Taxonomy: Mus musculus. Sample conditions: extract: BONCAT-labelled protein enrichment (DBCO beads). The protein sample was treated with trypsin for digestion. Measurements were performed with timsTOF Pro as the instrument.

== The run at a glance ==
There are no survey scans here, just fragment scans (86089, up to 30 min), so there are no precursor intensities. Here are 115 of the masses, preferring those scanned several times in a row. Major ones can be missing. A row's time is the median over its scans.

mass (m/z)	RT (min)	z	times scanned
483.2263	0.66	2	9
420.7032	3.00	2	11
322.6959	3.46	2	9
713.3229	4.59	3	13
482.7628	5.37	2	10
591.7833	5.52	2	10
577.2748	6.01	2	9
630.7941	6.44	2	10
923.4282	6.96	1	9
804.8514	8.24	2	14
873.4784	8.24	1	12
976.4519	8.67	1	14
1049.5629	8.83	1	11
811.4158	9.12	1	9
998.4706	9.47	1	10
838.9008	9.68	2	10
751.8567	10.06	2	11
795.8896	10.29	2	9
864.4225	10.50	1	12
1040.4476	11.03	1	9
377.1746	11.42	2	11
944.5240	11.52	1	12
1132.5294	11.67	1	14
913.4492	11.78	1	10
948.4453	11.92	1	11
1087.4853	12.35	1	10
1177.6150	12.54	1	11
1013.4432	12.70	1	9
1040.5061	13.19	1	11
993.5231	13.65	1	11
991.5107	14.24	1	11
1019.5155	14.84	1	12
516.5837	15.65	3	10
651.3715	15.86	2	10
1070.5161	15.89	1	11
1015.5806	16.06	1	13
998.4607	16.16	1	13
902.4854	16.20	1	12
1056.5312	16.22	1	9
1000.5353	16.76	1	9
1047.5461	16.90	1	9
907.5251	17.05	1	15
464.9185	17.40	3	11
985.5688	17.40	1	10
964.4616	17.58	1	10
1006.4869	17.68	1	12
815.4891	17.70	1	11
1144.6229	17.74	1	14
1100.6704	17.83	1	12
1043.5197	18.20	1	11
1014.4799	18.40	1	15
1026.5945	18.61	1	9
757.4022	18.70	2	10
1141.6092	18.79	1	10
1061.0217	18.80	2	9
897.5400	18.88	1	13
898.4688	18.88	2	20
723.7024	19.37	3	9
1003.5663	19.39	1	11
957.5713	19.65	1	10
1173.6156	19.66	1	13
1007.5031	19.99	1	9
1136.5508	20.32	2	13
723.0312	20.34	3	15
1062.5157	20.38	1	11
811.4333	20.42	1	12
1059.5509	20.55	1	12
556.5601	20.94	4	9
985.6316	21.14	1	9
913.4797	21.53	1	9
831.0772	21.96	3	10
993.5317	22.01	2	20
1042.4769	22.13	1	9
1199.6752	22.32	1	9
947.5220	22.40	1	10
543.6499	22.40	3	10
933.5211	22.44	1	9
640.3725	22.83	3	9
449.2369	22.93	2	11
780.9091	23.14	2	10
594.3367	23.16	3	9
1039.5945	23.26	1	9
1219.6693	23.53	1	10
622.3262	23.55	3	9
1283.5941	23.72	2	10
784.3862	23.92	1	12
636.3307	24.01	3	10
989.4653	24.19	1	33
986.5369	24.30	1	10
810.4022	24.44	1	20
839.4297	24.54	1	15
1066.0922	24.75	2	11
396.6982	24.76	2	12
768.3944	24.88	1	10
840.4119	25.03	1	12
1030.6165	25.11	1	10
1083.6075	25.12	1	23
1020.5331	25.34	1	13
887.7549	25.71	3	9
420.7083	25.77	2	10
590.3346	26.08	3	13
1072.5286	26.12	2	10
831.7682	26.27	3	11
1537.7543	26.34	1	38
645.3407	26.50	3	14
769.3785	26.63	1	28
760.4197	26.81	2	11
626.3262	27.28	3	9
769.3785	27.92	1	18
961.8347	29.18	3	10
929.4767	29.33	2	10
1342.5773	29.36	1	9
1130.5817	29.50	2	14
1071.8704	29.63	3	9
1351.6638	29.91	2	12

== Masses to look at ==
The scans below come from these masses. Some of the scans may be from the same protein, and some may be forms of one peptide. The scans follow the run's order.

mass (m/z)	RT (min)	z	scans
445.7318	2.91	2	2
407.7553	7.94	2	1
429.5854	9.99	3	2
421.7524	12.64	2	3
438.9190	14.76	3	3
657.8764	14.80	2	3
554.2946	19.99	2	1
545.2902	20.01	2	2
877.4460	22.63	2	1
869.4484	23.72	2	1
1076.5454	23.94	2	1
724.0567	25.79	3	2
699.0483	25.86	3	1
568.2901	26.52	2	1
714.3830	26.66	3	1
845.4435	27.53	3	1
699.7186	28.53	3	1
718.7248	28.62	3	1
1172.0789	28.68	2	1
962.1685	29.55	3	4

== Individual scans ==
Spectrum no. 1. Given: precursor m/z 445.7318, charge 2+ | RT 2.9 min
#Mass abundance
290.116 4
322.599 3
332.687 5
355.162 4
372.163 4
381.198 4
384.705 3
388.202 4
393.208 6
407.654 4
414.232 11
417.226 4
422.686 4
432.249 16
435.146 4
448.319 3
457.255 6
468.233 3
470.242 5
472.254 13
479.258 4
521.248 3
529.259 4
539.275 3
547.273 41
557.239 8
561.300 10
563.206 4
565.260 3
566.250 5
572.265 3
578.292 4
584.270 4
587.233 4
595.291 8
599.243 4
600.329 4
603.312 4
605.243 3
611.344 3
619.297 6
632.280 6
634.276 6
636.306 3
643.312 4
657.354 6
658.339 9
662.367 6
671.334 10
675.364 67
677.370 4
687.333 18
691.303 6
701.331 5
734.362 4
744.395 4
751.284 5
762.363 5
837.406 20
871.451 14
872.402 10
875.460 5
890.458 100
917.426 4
Marked peaks: 432.249 is y4, 547.273 is y5 +D, 675.364 is y6 +K, 687.333 is b6, 414.232 is y4-H2O, 529.259 is y5-H2O, 657.354 is y6-H2O, 658.339 is y6-NH3, 393.208 is y7-H2O++, 890.458 is parent
Ranking:
#1 SQKDIDGK: 0.95
From: Dynamin-1 (Dnm1, P39053) (or a close relative)

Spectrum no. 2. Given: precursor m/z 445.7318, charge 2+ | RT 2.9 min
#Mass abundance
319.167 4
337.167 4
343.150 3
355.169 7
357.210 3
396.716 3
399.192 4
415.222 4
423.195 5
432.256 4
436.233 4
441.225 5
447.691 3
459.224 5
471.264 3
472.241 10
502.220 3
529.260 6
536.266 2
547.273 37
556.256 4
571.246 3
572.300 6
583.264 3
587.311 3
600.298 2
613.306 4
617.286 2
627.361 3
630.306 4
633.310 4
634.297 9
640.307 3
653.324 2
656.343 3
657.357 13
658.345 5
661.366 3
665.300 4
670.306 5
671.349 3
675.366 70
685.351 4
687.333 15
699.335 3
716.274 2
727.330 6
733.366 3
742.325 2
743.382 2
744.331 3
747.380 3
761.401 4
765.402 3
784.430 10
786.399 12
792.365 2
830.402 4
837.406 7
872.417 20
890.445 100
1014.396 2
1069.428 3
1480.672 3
Same precursor as scan 1 and at about the same time. Shared peaks include that scan's b6, y5 and y6.
Marked peaks: 319.167 is y3 +DGK, 547.273 is y5 +DI, 675.366 is y6 +K, 459.224 is b4, 572.300 is b5 +I, 687.333 is b6 +D, 415.222 is y4-NH3, 529.260 is y5-H2O, 657.357 is y6-H2O, 658.345 is y6-NH3, 786.399 is y7-NH3, 670.306 is b6-NH3, 727.330 is b7-NH3, 472.241 is int KDID
Ranking:
#1 SQKDIDGK: 0.99
From: Dynamin-1 (Dnm1, P39053) (or a close relative)

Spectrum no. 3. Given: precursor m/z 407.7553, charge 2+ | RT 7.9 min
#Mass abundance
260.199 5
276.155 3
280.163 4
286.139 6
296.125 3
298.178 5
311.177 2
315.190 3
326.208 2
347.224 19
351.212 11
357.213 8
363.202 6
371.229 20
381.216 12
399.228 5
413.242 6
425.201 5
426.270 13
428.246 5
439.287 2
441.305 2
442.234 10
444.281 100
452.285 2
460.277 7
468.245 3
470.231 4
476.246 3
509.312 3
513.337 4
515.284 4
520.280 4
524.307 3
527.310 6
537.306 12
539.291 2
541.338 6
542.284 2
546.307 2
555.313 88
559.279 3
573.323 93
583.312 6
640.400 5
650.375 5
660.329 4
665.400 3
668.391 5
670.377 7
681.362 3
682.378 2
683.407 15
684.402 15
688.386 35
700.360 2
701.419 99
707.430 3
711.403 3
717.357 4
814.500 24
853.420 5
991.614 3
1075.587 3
Marked peaks: 260.199 is y2 +IK, 347.224 is y3 +S, 444.281 is y4 +P, 573.323 is y5 +E, 701.419 is y6 +K, 351.212 is y6++, 371.229 is b3 +LKE, 555.313 is b5 +PS, 668.391 is b6 +I, 426.270 is y4-H2O, 683.407 is y6-H2O, 537.306 is b5-H2O, 640.400 is a6, 814.500 is parent, 280.163 is int PSI-H2O, 298.178 is int PSI
Ranking:
#1 LKEPSIK: 0.50
#2 LKEPSLK: 0.50
I/L variants: identical fragment masses.
From: a variant or close relative of Dynamin-1 (Dnm1, P39053)
Further peaks fit a co-eluting peptide: KDLLAEK/2 at m/z 408.74, with 276.155 is y2, 357.213 is b3, 460.277 is y4, 670.377 is b6, 688.386 is y6

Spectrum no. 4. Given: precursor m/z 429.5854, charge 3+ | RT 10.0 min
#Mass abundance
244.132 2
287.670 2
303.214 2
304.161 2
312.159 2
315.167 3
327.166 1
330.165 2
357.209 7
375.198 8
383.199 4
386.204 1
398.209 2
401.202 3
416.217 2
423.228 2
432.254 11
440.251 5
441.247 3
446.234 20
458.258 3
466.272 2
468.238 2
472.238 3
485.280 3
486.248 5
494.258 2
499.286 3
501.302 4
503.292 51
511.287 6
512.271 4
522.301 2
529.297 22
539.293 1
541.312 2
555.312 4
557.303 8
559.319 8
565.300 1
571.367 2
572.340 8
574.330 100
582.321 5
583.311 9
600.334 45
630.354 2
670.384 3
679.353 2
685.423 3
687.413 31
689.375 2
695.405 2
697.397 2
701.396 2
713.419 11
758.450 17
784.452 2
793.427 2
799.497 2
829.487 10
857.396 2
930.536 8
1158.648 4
Marked peaks: 303.214 is y2 +RK, 432.254 is y3 +E, 503.292 is y4 +A, 574.330 is y5 +A, 287.670 is y5++, 687.413 is y6 +L, 758.450 is y7 +A, 829.487 is y8 +A, 930.536 is y9 +T, 1158.648 is y11 +DI, 244.132 is b2 +KD, 357.209 is b3 +I, 458.258 is b4 +T, 529.297 is b5 +A, 600.334 is b6 +A, 713.419 is b7 +L, 784.452 is b8 +A, 485.280 is y4-H2O, 557.303 is y5-NH3, 670.384 is y6-NH3, 440.251 is b4-H2O, 511.287 is b5-H2O, 512.271 is b5-NH3, 582.321 is b6-H2O, 583.311 is b6-NH3, 695.405 is b7-H2O, 501.302 is a5, 572.340 is a6, 685.423 is a7, 330.165 is int DIT, 401.202 is int DITA
Ranking:
#1 KDITAALAAERK: 0.99
From: Dynamin-1 (Dnm1, P39053)

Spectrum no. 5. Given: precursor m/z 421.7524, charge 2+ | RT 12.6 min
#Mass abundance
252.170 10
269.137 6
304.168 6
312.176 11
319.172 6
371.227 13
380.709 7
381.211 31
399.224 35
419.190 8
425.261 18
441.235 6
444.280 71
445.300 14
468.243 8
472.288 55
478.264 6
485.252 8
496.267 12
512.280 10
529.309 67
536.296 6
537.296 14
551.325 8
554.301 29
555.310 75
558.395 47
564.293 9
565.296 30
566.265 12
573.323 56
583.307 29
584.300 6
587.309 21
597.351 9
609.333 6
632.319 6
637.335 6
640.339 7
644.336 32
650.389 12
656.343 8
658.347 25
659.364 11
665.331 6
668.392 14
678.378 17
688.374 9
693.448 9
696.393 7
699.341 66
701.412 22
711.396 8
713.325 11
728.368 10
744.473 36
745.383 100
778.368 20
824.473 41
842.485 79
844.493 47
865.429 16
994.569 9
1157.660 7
Marked peaks: 444.280 is y4, 573.323 is y5 +E, 701.412 is y6 +K, 399.224 is b3 +[+27.9949]-LKE, 496.267 is b4 +P, 583.307 is b5 +S, 696.393 is b6 +I, 555.310 is y5-H2O, 252.170 is b2-H2O, 381.211 is b3-H2O, 478.264 is b4-H2O, 565.296 is b5-H2O, 678.378 is b6-H2O, 371.227 is a3, 668.392 is a6
Ranking:
#1 [+27.9949]-LKEPSIK: 0.65
#2 [+27.9949]-LKEPSLK: 0.15
I/L variants: identical fragment masses.
From: a variant or close relative of Dynamin-1 (Dnm1, P39053), if the peptide is right

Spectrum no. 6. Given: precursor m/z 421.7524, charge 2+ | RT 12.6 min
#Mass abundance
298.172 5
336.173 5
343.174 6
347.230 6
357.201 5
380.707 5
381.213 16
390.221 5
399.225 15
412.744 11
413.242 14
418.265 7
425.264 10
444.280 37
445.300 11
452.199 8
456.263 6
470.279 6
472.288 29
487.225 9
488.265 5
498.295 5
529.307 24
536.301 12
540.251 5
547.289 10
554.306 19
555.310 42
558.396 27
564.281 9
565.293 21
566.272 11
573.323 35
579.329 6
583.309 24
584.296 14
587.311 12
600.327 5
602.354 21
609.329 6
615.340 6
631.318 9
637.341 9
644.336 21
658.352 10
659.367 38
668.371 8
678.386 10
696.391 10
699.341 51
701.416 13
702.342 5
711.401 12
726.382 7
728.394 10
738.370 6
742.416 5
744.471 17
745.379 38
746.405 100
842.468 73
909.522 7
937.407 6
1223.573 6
Marked peaks: 347.230 is y3 +SIK, 444.280 is y4 +P, 573.323 is y5 +E, 701.416 is y6 +K, 399.225 is b3 +[+27.9949]-LKE, 583.309 is b5 +PS, 696.391 is b6 +I, 555.310 is y5-H2O, 381.213 is b3-H2O, 565.293 is b5-H2O, 566.272 is b5-NH3, 678.386 is b6-H2O, 412.744 is parent-H2O++, 413.242 is parent-NH3++
Ranking:
#1 [+27.9949]-LKEPSIK: 0.70
#2 [+27.9949]-LKEPSLK: 0.15
I/L variants: identical fragment masses.
From: a variant or close relative of Dynamin-1 (Dnm1, P39053)

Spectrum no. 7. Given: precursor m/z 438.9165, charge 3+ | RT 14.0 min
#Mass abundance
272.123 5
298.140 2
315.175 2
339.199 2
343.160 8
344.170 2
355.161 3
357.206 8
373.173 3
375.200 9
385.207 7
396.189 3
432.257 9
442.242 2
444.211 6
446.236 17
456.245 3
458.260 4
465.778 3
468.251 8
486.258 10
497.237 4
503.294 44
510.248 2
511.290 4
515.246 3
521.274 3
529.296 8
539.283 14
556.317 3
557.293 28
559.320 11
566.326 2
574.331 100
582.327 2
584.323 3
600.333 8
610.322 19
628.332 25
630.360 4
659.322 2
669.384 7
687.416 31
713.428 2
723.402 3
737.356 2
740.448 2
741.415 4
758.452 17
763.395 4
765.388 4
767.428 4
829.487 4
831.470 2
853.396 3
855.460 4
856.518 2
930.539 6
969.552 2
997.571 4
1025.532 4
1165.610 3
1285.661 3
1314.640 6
Relative to scan 4, the neutral mass is about 27.99 Da heavier. The peaks in common include that scan's y3, y4, y5, y6, y7, y8 and y9. Shifted by that mass: scan 4's b2 to 272.123, b3 to 385.207, b4 to 486.258, b5 to 557.293, b6 to 628.332.
Marked peaks: 432.257 is y3 +ERK, 503.294 is y4 +A, 574.331 is y5 +A, 687.416 is y6 +L, 758.452 is y7 +A, 829.487 is y8 +A, 930.539 is y9 +T, 465.778 is y9++, 272.123 is b2 +[+27.9949]-KD, 385.207 is b3 +I, 486.258 is b4 +T, 557.293 is b5 +A, 628.332 is b6 +A, 741.415 is b7 +L, 556.317 is y5-H2O, 740.448 is y7-H2O, 468.251 is b4-H2O, 539.283 is b5-H2O, 610.322 is b6-H2O, 723.402 is b7-H2O, 458.260 is a4, 529.296 is a5, 600.333 is a6
Ranking:
#1 [+27.9949]-KDITAALAAERK: 0.90
From: Dynamin-1 (Dnm1, P39053)

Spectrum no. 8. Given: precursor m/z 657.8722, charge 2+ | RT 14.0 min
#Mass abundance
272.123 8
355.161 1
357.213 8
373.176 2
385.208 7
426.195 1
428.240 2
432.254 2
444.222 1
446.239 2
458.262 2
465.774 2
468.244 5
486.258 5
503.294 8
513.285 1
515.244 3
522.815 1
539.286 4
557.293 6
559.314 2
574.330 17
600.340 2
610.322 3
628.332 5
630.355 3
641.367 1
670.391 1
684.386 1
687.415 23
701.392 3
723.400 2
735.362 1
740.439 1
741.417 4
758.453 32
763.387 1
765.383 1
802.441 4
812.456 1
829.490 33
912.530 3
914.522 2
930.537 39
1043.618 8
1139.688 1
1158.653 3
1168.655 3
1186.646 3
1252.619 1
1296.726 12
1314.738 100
Same neutral mass as scan 7, at another charge and at about the same time. Recurring here: that scan's y3, y4, y5, y6, y7, y8, y9 and y9++.
Marked peaks: 432.254 is y3 +ERK, 503.294 is y4 +A, 574.330 is y5 +A, 687.415 is y6 +L, 758.453 is y7 +A, 829.490 is y8 +A, 930.537 is y9 +T, 465.774 is y9++, 1043.618 is y10 +I, 1158.653 is y11 +D, 272.123 is b2 +[+27.9949]-KD, 385.208 is b3 +I, 486.258 is b4 +T, 557.293 is b5 +A, 628.332 is b6 +A, 741.417 is b7 +L, 812.456 is b8 +A, 670.391 is y6-NH3, 740.439 is y7-H2O, 912.530 is y9-H2O, 468.244 is b4-H2O, 539.286 is b5-H2O, 610.322 is b6-H2O, 723.400 is b7-H2O, 357.213 is a3, 458.262 is a4, 600.340 is a6, 1314.738 is parent
Ranking:
#1 [+27.9949]-KDITAALAAERK: 0.85
#2 K[+27.9949]DITAALAAERK: 0.05
The doubt is over which residue is modified.
From: Dynamin-1 (Dnm1, P39053)

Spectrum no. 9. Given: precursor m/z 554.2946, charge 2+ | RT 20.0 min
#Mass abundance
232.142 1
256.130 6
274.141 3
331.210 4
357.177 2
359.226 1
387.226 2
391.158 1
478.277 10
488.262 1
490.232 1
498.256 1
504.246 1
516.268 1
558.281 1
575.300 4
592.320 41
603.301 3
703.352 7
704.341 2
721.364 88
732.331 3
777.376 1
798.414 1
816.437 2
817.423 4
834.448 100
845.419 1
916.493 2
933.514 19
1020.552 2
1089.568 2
Marked peaks: 232.142 is y2 +GR, 331.210 is y3 +V, 478.277 is y4 +F, 592.320 is y5 +N, 721.364 is y6 +E, 834.448 is y7 +L, 933.514 is y8 +V, 1020.552 is y9 +S, 274.141 is b3 +SSV, 387.226 is b4 +L, 516.268 is b5 +E, 777.376 is b7 +NF, 575.300 is y5-NH3, 703.352 is y6-H2O, 704.341 is y6-NH3, 816.437 is y7-H2O, 817.423 is y7-NH3, 916.493 is y8-NH3, 256.130 is b3-H2O, 498.256 is b5-H2O, 357.177 is int LEN, 490.232 is int ENFV, 504.246 is int LENF
Ranking:
#1 SSVLENFVGR: 0.99
From: Dynamin-1 (Dnm1, P39053) (or a close relative)

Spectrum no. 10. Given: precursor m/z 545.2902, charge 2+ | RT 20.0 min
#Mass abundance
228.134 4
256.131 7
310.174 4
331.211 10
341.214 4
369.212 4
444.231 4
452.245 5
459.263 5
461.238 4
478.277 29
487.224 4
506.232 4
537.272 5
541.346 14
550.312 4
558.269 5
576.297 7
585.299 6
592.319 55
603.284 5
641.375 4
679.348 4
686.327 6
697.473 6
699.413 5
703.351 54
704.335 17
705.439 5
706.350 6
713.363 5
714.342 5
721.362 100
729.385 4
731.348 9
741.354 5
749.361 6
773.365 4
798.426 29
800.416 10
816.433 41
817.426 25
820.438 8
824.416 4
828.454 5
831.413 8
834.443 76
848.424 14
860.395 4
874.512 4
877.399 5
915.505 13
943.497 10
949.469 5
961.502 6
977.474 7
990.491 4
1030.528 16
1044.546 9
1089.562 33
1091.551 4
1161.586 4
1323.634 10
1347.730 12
Marked peaks: 331.211 is y3 +VGR, 478.277 is y4 +F, 592.319 is y5 +N, 721.362 is y6 +E, 834.443 is y7 +L, 256.131 is b3 +SS[-18.0106]V, 369.212 is b4 +L, 703.351 is y6-H2O, 704.335 is y6-NH3, 816.433 is y7-H2O, 817.426 is y7-NH3, 915.505 is y8-H2O, 741.354 is b7-H2O, 228.134 is a3, 1089.562 is parent
Ranking:
#1 SS[-18.0106]VLENFVGR: 0.20
#2 S[-18.0106]SVLENFVGR: 0.20
#3 SSVLE[-18.0106]NFVGR: 0.15
The doubt is over which residue is modified.
From: Dynamin-1 (Dnm1, P39053) (or a close relative), if the peptide is right

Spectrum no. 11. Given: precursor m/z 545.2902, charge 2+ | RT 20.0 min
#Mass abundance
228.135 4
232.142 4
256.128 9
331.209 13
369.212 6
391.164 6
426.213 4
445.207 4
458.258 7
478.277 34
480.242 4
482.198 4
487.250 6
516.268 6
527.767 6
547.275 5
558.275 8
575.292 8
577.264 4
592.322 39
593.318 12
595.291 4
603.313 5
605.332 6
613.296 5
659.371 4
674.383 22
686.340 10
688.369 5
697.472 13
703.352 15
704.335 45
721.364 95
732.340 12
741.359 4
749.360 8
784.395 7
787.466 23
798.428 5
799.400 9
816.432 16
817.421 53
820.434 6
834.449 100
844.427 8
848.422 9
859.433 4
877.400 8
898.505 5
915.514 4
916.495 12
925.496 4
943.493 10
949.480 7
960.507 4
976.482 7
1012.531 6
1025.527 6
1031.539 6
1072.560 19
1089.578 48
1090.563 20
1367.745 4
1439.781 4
Marked peaks: 232.142 is y2 +GR, 331.209 is y3 +V, 478.277 is y4 +F, 592.322 is y5 +N, 721.364 is y6 +E, 834.449 is y7 +L, 256.128 is b3 +SS[-18.0106]V, 369.212 is b4 +L, 575.292 is y5-NH3, 703.352 is y6-H2O, 704.335 is y6-NH3, 816.432 is y7-H2O, 817.421 is y7-NH3, 915.514 is y8-H2O, 916.495 is y8-NH3, 458.258 is y8-H2O++, 480.242 is b5-H2O, 741.359 is b7-H2O, 228.135 is a3, 391.164 is int ENF
Ranking:
#1 SS[-18.0106]VLENFVGR: 0.40
#2 S[-18.0106]SVLENFVGR: 0.40
The doubt is over which residue is modified.
From: Dynamin-1 (Dnm1, P39053) (or a close relative), if the peptide is right

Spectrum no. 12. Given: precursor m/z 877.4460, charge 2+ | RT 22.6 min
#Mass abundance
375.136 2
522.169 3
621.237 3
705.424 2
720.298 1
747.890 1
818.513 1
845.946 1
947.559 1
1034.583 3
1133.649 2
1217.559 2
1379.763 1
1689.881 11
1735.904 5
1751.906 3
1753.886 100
Marked peaks: 705.424 is y6, 818.513 is y7 +L, 947.559 is y8 +E, 1034.583 is y9 +S, 1133.649 is y10 +V, 1379.763 is y12 +M[+15.9949]V, 747.890 is y13++ +D, 375.136 is b3 +C[+57.0215]VD, 522.169 is b4 +M[+15.9949], 621.237 is b5 +V, 720.298 is b6 +V, 1753.886 is parent
Ranking:
#1 C[+57.0215]VDM[+15.9949]VVSELTSTIRK: 0.90
From: a variant or close relative of Dynamin-1 (Dnm1, P39053)

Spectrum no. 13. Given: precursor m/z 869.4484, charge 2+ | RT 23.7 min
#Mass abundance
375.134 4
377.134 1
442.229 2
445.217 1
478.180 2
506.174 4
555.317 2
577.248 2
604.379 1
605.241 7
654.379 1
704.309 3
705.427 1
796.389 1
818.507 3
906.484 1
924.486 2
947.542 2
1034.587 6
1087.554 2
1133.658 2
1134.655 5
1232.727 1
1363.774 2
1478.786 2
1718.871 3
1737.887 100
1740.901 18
Against scan 12, this peptide measures about 16.00 Da lighter. The peaks in common include that scan's b3, y6, y7, y8, y9 and y10. Moved by the same mass: that scan's b4 to 506.174, b5 to 605.241, b6 to 704.309, y12 to 1363.774.
Marked peaks: 604.379 is y5, 705.427 is y6 +T, 818.507 is y7 +L, 947.542 is y8 +E, 1034.587 is y9 +S, 1133.658 is y10 +V, 1232.727 is y11 +V, 1363.774 is y12 +M, 1478.786 is y13 +D, 375.134 is b3 +C[+57.0215]VD, 506.174 is b4 +M, 605.241 is b5 +V, 704.309 is b6 +V, 796.389 is b14++, 478.180 is a4, 577.248 is a5, 1737.887 is parent
Ranking:
#1 C[+57.0215]VDMVVSELTSTIRK: 0.99
From: a variant or close relative of Dynamin-1 (Dnm1, P39053)

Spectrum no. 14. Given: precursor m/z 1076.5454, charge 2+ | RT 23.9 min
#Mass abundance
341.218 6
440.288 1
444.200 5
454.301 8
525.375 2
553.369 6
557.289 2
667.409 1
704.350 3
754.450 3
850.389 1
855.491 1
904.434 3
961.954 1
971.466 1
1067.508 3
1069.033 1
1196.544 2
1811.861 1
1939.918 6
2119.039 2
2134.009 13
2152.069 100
Marked peaks: 444.200 is y3 +HC[+57.0215]K, 557.289 is y4 +L, 704.350 is y5 +F, 904.434 is y7 +AE, 1067.508 is y8 +Y, 1196.544 is y9 +E, 1811.861 is y15, 1939.918 is y16 +Q, 341.218 is b3 +VLQ, 454.301 is b4 +L, 553.369 is b5 +V, 667.409 is b6 +N, 754.450 is b7 +S, 855.491 is b8 +T, 961.954 is y16-NH3++, 525.375 is a5, 2152.069 is parent
Ranking:
#1 VLQLVNSTTEYAEFLHC[+57.0215]K: 0.99
From: Dynamin-1 (Dnm1, P39053)

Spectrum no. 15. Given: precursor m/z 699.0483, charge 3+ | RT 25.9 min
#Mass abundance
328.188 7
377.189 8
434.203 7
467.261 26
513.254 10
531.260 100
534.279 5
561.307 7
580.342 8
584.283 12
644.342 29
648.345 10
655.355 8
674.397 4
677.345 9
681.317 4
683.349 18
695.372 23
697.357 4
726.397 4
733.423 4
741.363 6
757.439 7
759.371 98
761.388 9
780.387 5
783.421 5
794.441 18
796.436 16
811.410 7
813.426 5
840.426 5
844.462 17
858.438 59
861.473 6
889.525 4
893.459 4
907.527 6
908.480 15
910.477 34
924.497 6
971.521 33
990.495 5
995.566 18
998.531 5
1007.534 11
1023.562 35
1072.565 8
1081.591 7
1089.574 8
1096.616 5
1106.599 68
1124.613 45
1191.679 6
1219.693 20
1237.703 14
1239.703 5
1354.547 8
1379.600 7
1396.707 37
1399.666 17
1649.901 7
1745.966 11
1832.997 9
Marked peaks: 377.189 is y3 +M[+15.9949]T[-18.0106]K, 434.203 is y4 +G, 531.260 is y5 +P, 644.342 is y6 +L, 759.371 is y7 +D, 858.438 is y8 +V, 971.521 is y9 +L, 1072.565 is y10 +T, 1745.966 is y16, 1832.997 is y17 +S, 998.531 is y18++ +Y, 584.283 is b5, 683.349 is b6 +V, 796.436 is b7 +L, 910.477 is b8 +N, 1023.562 is b9 +L, 1124.613 is b10 +T, 1237.703 is b11 +L, 726.397 is b13++ +VD, 467.261 is y5-CH4SO, 513.254 is y5-H2O, 580.342 is y6-CH4SO, 695.372 is y7-CH4SO, 741.363 is y7-H2O, 794.441 is y8-CH4SO, 840.426 is y8-H2O, 907.527 is y9-CH4SO, 908.480 is y17-NH3++, 893.459 is b8-NH3, 1106.599 is b10-H2O, 1219.693 is b11-H2O, 924.497 is b17-H2O++, 655.355 is a6, 995.566 is a9, 1096.616 is a10, 328.188 is int LVD, 674.397 is int PHVLNL
Ranking:
#1 VYSPHVLNLTLVDLPGM[+15.9949]T[-18.0106]K: 0.80
#2 VYSPHVLNLTLVDLP[+15.9949]GMT[-18.0106]K: 0.10
The doubt is over which residue is modified.
From: Dynamin-1 (Dnm1, P39053)

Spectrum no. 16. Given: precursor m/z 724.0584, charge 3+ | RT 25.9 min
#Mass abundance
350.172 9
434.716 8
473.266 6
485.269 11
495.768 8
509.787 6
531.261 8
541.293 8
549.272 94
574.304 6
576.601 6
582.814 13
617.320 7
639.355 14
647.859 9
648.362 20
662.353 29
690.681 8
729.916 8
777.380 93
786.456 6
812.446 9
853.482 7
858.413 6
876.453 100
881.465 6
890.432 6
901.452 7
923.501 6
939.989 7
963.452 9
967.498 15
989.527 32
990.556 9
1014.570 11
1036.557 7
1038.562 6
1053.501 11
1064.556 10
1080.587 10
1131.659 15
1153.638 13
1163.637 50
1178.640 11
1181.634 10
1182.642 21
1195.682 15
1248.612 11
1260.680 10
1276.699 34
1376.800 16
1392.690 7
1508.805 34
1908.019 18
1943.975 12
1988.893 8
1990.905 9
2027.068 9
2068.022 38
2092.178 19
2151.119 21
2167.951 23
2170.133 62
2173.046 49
Marked peaks: 549.272 is y5, 662.353 is y6 +L, 777.380 is y7 +D, 876.453 is y8 +V, 989.527 is y9 +L, 1908.019 is y17, 350.172 is b3 +VYS, 967.498 is b8, 1080.587 is b9 +L, 1181.634 is b10 +T, 647.859 is b11++ +L, 1508.805 is b13 +VD, 531.261 is y5-H2O, 853.482 is y15-H2O++, 1163.637 is b10-H2O, 582.814 is b10-NH3++, 1276.699 is b11-H2O, 639.355 is b11-NH3++, 1153.638 is a10
Ranking:
#1 VYSPH[+57.0215]VLNLTLVDLP[+15.9949]GMTK: 0.40
#2 VYSPH[+57.0215]VLNLTLVDLPGM[+15.9949]TK: 0.30
The doubt is over which residue is modified.
From: Dynamin-1 (Dnm1, P39053), if the peptide is right

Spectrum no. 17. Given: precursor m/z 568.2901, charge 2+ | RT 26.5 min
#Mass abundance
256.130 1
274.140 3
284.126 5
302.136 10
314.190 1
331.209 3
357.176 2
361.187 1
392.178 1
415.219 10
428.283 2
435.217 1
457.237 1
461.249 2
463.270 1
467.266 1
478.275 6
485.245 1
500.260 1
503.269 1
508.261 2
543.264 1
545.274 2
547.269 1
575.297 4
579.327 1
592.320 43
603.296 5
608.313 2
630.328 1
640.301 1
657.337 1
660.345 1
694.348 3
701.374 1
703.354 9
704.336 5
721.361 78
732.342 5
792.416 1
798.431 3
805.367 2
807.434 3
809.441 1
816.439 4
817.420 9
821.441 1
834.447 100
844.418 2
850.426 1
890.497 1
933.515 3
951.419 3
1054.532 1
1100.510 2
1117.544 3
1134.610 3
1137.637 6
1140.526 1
Relative to scan 9, the neutral mass is about 27.99 Da heavier. Shared peaks include scan 9's y3, y4, y5, y6, y7 and y8. Shifted by that mass: that scan's b3 to 302.136, b4 to 415.219, b7 to 805.367.
Marked peaks: 331.209 is y3 +VGR, 478.275 is y4 +F, 592.320 is y5 +N, 721.361 is y6 +E, 361.187 is y6++, 834.447 is y7 +L, 933.515 is y8 +V, 467.266 is y8++, 302.136 is b3 +[+27.9949]-SSV, 415.219 is b4 +L, 805.367 is b7 +ENF, 461.249 is y4-NH3, 575.297 is y5-NH3, 703.354 is y6-H2O, 704.336 is y6-NH3, 816.439 is y7-H2O, 817.420 is y7-NH3, 284.126 is b3-H2O, 640.301 is b6-H2O, 274.140 is a3, 357.176 is int LEN
Ranking:
#1 [+27.9949]-SSVLENFVGR: 0.85
From: Dynamin-1 (Dnm1, P39053) (or a close relative)

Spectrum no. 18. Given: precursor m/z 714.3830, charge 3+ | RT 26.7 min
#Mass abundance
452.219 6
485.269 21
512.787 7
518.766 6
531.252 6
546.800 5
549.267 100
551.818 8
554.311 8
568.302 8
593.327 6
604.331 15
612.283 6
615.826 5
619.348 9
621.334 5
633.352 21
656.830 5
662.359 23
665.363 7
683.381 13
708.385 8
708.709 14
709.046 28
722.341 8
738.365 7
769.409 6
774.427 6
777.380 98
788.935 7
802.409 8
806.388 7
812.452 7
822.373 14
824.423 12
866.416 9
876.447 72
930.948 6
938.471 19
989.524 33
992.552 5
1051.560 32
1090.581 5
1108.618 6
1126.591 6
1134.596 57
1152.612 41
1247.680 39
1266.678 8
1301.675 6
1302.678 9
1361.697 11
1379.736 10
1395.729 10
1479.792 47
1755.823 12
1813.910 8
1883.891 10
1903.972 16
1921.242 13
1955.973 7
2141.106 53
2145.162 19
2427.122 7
Marked peaks: 452.219 is y4, 549.267 is y5 +P, 662.359 is y6 +L, 777.380 is y7 +D, 876.447 is y8 +V, 989.524 is y9 +L, 1090.581 is y10 +T, 612.283 is b5, 824.423 is b7 +VL, 938.471 is b8 +N, 1051.560 is b9 +L, 1152.612 is b10 +T, 633.352 is b11++ +L, 1479.792 is b13 +VD, 485.269 is y5-CH4SO, 531.252 is y5-H2O, 812.452 is y8-CH4SO, 593.327 is y11-H2O++, 1134.596 is b10-H2O, 568.302 is b10-NH3++, 1247.680 is b11-H2O, 708.385 is parent-H2O+++, 708.709 is parent-NH3+++, 709.046 is parent-NH3+++ isotope
Ranking:
#1 [+27.9949]-VYSPHVLNLTLVDLPGM[+15.9949]TK: 0.65
#2 VYS[+27.9949]PHVLNLTLVDLPGM[+15.9949]TK: 0.05
#3 [+27.9949]-VYSPHVLNLTLVDLP[+15.9949]GMTK: 0.05
The doubt is over which residue is modified.
From: Dynamin-1 (Dnm1, P39053), if the peptide is right

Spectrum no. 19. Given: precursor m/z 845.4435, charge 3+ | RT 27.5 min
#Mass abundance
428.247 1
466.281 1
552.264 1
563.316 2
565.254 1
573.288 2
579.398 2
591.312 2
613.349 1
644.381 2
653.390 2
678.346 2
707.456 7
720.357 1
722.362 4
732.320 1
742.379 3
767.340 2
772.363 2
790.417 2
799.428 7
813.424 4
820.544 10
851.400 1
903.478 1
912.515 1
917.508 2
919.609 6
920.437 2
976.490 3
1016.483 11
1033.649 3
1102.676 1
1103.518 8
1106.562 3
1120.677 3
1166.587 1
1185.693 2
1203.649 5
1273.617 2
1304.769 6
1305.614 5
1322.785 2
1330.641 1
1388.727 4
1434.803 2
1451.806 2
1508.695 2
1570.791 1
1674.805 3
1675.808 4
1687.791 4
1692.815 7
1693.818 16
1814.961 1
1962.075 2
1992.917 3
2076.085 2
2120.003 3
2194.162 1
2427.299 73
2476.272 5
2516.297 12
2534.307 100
Marked peaks: 573.288 is y4, 720.357 is y5 +F, 920.437 is y7 +AE, 579.398 is b5, 707.456 is b6 +Q, 820.544 is b7 +L, 919.609 is b8 +V, 1033.649 is b9 +N, 1120.677 is b10 +S, 1322.785 is b12 +TT, 1451.806 is b13 +E, 1814.961 is b16 +YAE, 1102.676 is b10-H2O, 1304.769 is b12-H2O, 653.390 is b12-NH3++, 1434.803 is b13-NH3, 799.428 is b14-NH3++, 2534.307 is parent
Ranking:
#1 RPLVLQLVNSTTEYAEFLH[+15.9949]C[+57.0215]K: 0.70
From: Dynamin-1 (Dnm1, P39053), if the peptide is right

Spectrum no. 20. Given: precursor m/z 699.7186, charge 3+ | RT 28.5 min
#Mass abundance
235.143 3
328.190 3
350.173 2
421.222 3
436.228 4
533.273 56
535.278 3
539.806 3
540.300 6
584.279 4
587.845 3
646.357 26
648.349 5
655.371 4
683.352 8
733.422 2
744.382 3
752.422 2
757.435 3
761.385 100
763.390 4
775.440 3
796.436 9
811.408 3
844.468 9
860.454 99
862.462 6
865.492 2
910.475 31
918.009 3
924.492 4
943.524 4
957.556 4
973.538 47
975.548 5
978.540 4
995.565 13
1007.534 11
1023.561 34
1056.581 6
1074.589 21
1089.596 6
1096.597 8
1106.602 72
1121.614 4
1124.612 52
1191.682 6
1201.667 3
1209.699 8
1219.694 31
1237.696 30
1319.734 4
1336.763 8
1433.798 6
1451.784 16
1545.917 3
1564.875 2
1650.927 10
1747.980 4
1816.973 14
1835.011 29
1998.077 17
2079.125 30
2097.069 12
Marked peaks: 533.273 is y5, 646.357 is y6 +L, 761.385 is y7 +D, 860.454 is y8 +V, 973.538 is y9 +L, 1074.589 is y10 +T, 757.435 is y14++, 1650.927 is y15 +H, 1747.980 is y16 +P, 1835.011 is y17 +S, 918.009 is y17++, 1998.077 is y18 +Y, 350.173 is b3 +VYS, 584.279 is b5 +PH, 683.352 is b6 +V, 796.436 is b7 +L, 910.475 is b8 +N, 1023.561 is b9 +L, 1124.612 is b10 +T, 1237.696 is b11 +L, 1336.763 is b12 +V, 1451.784 is b13 +D, 1564.875 is b14 +L, 1056.581 is y10-H2O, 865.492 is y16-H2O++, 1106.602 is b10-H2O, 1219.694 is b11-H2O, 1319.734 is b12-NH3, 235.143 is a2, 995.565 is a9, 1209.699 is a11, 421.222 is int SPHV
Ranking:
#1 VYSPHVLNLTLVDLPGMTK: 0.99
From: Dynamin-1 (Dnm1, P39053)

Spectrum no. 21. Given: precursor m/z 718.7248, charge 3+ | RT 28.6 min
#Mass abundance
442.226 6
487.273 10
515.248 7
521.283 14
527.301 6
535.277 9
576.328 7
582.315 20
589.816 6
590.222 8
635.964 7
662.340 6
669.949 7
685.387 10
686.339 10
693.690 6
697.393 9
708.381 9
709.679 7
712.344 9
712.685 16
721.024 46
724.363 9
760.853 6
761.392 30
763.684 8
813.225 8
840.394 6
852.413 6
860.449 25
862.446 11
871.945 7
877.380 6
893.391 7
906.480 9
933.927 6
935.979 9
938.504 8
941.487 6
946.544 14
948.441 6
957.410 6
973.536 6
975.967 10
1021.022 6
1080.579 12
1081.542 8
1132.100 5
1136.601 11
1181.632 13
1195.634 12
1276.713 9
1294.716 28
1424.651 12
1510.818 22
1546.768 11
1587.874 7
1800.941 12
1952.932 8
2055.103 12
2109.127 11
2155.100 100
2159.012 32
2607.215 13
Marked peaks: 761.392 is y7, 860.449 is y8 +V, 973.536 is y9 +L, 487.273 is y9++, 2055.103 is y18, 1080.579 is b9, 1181.632 is b10 +T, 1294.716 is b11 +L, 697.393 is b12++ +V, 582.315 is b10-H2O++, 1276.713 is b11-H2O, 521.283 is int H[+57.0215]VLN
Ranking:
#1 VYSPH[+57.0215]VLNLTLVDLPGMTK: 0.35
From: Dynamin-1 (Dnm1, P39053), if the peptide is right

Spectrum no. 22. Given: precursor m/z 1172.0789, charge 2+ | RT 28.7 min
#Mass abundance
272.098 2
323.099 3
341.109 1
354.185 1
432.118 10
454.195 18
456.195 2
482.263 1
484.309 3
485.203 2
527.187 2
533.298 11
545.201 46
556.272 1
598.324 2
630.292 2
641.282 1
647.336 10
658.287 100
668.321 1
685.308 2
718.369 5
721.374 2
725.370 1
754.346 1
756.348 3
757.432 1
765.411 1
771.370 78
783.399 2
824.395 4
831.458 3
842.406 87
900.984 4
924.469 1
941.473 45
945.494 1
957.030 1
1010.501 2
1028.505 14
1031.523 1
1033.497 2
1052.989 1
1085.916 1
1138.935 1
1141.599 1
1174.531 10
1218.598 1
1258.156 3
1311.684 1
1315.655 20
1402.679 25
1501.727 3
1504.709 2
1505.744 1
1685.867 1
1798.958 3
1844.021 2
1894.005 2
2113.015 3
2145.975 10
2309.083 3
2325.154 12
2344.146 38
Marked peaks: 533.298 is y5, 647.336 is y6 +N, 718.369 is y7 +A, 831.458 is y8 +L, 1218.598 is y12, 1315.655 is y13 +P, 1402.679 is y14 +S, 1685.867 is y17 +LAV, 1798.958 is y18 +I, 432.118 is b3 +[+27.9949]-ENC[+57.0215], 545.201 is b4 +L, 658.287 is b5 +I, 771.370 is b6 +L, 842.406 is b7 +A, 941.473 is b8 +V, 1028.505 is b9 +S, 1894.005 is y19-H2O, 527.187 is b4-H2O, 754.346 is b6-NH3, 824.395 is b7-H2O, 1010.501 is b9-H2O, 630.292 is a5
Ranking:
#1 [+27.9949]-ENC[+57.0215]LILAVSPANSDLANSDALK: 0.90
From: Dynamin-1 (Dnm1, P39053)

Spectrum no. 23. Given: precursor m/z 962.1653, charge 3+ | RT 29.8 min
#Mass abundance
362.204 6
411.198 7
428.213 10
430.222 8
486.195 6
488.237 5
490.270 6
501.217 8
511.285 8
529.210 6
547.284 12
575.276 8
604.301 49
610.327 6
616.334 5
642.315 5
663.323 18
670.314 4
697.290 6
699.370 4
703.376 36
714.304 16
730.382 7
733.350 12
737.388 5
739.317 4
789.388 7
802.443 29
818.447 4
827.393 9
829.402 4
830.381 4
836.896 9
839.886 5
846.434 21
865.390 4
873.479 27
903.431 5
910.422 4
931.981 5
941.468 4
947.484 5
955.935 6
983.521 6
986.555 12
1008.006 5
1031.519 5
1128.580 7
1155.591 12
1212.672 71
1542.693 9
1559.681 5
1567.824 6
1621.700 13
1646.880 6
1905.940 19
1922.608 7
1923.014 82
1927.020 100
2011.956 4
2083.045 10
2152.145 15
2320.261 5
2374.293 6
Marked peaks: 362.204 is y4, 490.270 is y5 +Q, 547.284 is y6 +G, 604.301 is y7 +G, 703.376 is y8 +V, 802.443 is y9 +V, 873.479 is y10 +A, 986.555 is y11 +I, 1212.672 is y13 +PQ[+0.9840], 2152.145 is y22, 1155.591 is y24++ +SA, 428.213 is b4, 575.276 is b5 +F, 733.350 is b7 +SA, 846.434 is b8 +I, 1031.519 is b10 +GQ, 2083.045 is b20, 829.402 is b8-NH3, 1542.693 is b15-NH3, 818.447 is a8
Ranking:
#1 LQDAFSAIGQNADLDLPQ[+0.9840]IAVVGGQSAGK: 0.95
From: Dynamin-1 (Dnm1, P39053)

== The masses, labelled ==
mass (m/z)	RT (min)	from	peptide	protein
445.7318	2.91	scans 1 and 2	SQKDIDGK	Dnm1 (or a close relative)
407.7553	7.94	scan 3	LKEPSIK (I or L uncertain)	a variant or close relative of Dnm1
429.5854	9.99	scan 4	KDITAALAAERK	Dnm1
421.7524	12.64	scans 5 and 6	[+27.9949]-LKEPSIK (I or L uncertain)	a variant or close relative of Dnm1
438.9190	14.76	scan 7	[+27.9949]-KDITAALAAERK	Dnm1
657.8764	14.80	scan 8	[+27.9949]-KDITAALAAERK (site uncertain)	Dnm1
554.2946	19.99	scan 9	SSVLENFVGR	Dnm1 (or a close relative)
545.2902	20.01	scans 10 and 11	SS[-18.0106]VLENFVGR (only a guess)	Dnm1 (or a close relative), if the peptide is right
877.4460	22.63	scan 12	C[+57.0215]VDM[+15.9949]VVSELTSTIRK	a variant or close relative of Dnm1
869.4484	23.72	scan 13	C[+57.0215]VDMVVSELTSTIRK	a variant or close relative of Dnm1
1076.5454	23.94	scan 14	VLQLVNSTTEYAEFLHC[+57.0215]K	Dnm1
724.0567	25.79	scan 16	VYSPH[+57.0215]VLNLTLVDLP[+15.9949]GMTK (only a guess)	Dnm1, if the peptide is right
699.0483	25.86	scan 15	VYSPHVLNLTLVDLPGM[+15.9949]T[-18.0106]K (site uncertain)	Dnm1
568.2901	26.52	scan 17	[+27.9949]-SSVLENFVGR	Dnm1 (or a close relative)
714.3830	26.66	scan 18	[+27.9949]-VYSPHVLNLTLVDLPGM[+15.9949]TK (uncertain)	Dnm1, if the peptide is right
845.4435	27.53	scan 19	RPLVLQLVNSTTEYAEFLH[+15.9949]C[+57.0215]K (uncertain)	Dnm1, if the peptide is right
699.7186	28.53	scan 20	VYSPHVLNLTLVDLPGMTK	Dnm1
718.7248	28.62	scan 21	VYSPH[+57.0215]VLNLTLVDLPGMTK (only a guess)	Dnm1, if the peptide is right
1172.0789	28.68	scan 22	[+27.9949]-ENC[+57.0215]LILAVSPANSDLANSDALK	Dnm1
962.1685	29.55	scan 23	LQDAFSAIGQNADLDLPQ[+0.9840]IAVVGGQSAGK	Dnm1

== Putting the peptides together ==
- Scans 1, 2, 3, 4, 6, 7, 8, 9, 12, 13, 14, 15, 17, 20, 22 and 23: 9 peptides of Dynamin-1 (Dnm1, P39053) or of its close relatives. Scans 5, 10, 11, 16, 18, 19 and 21 may belong here too.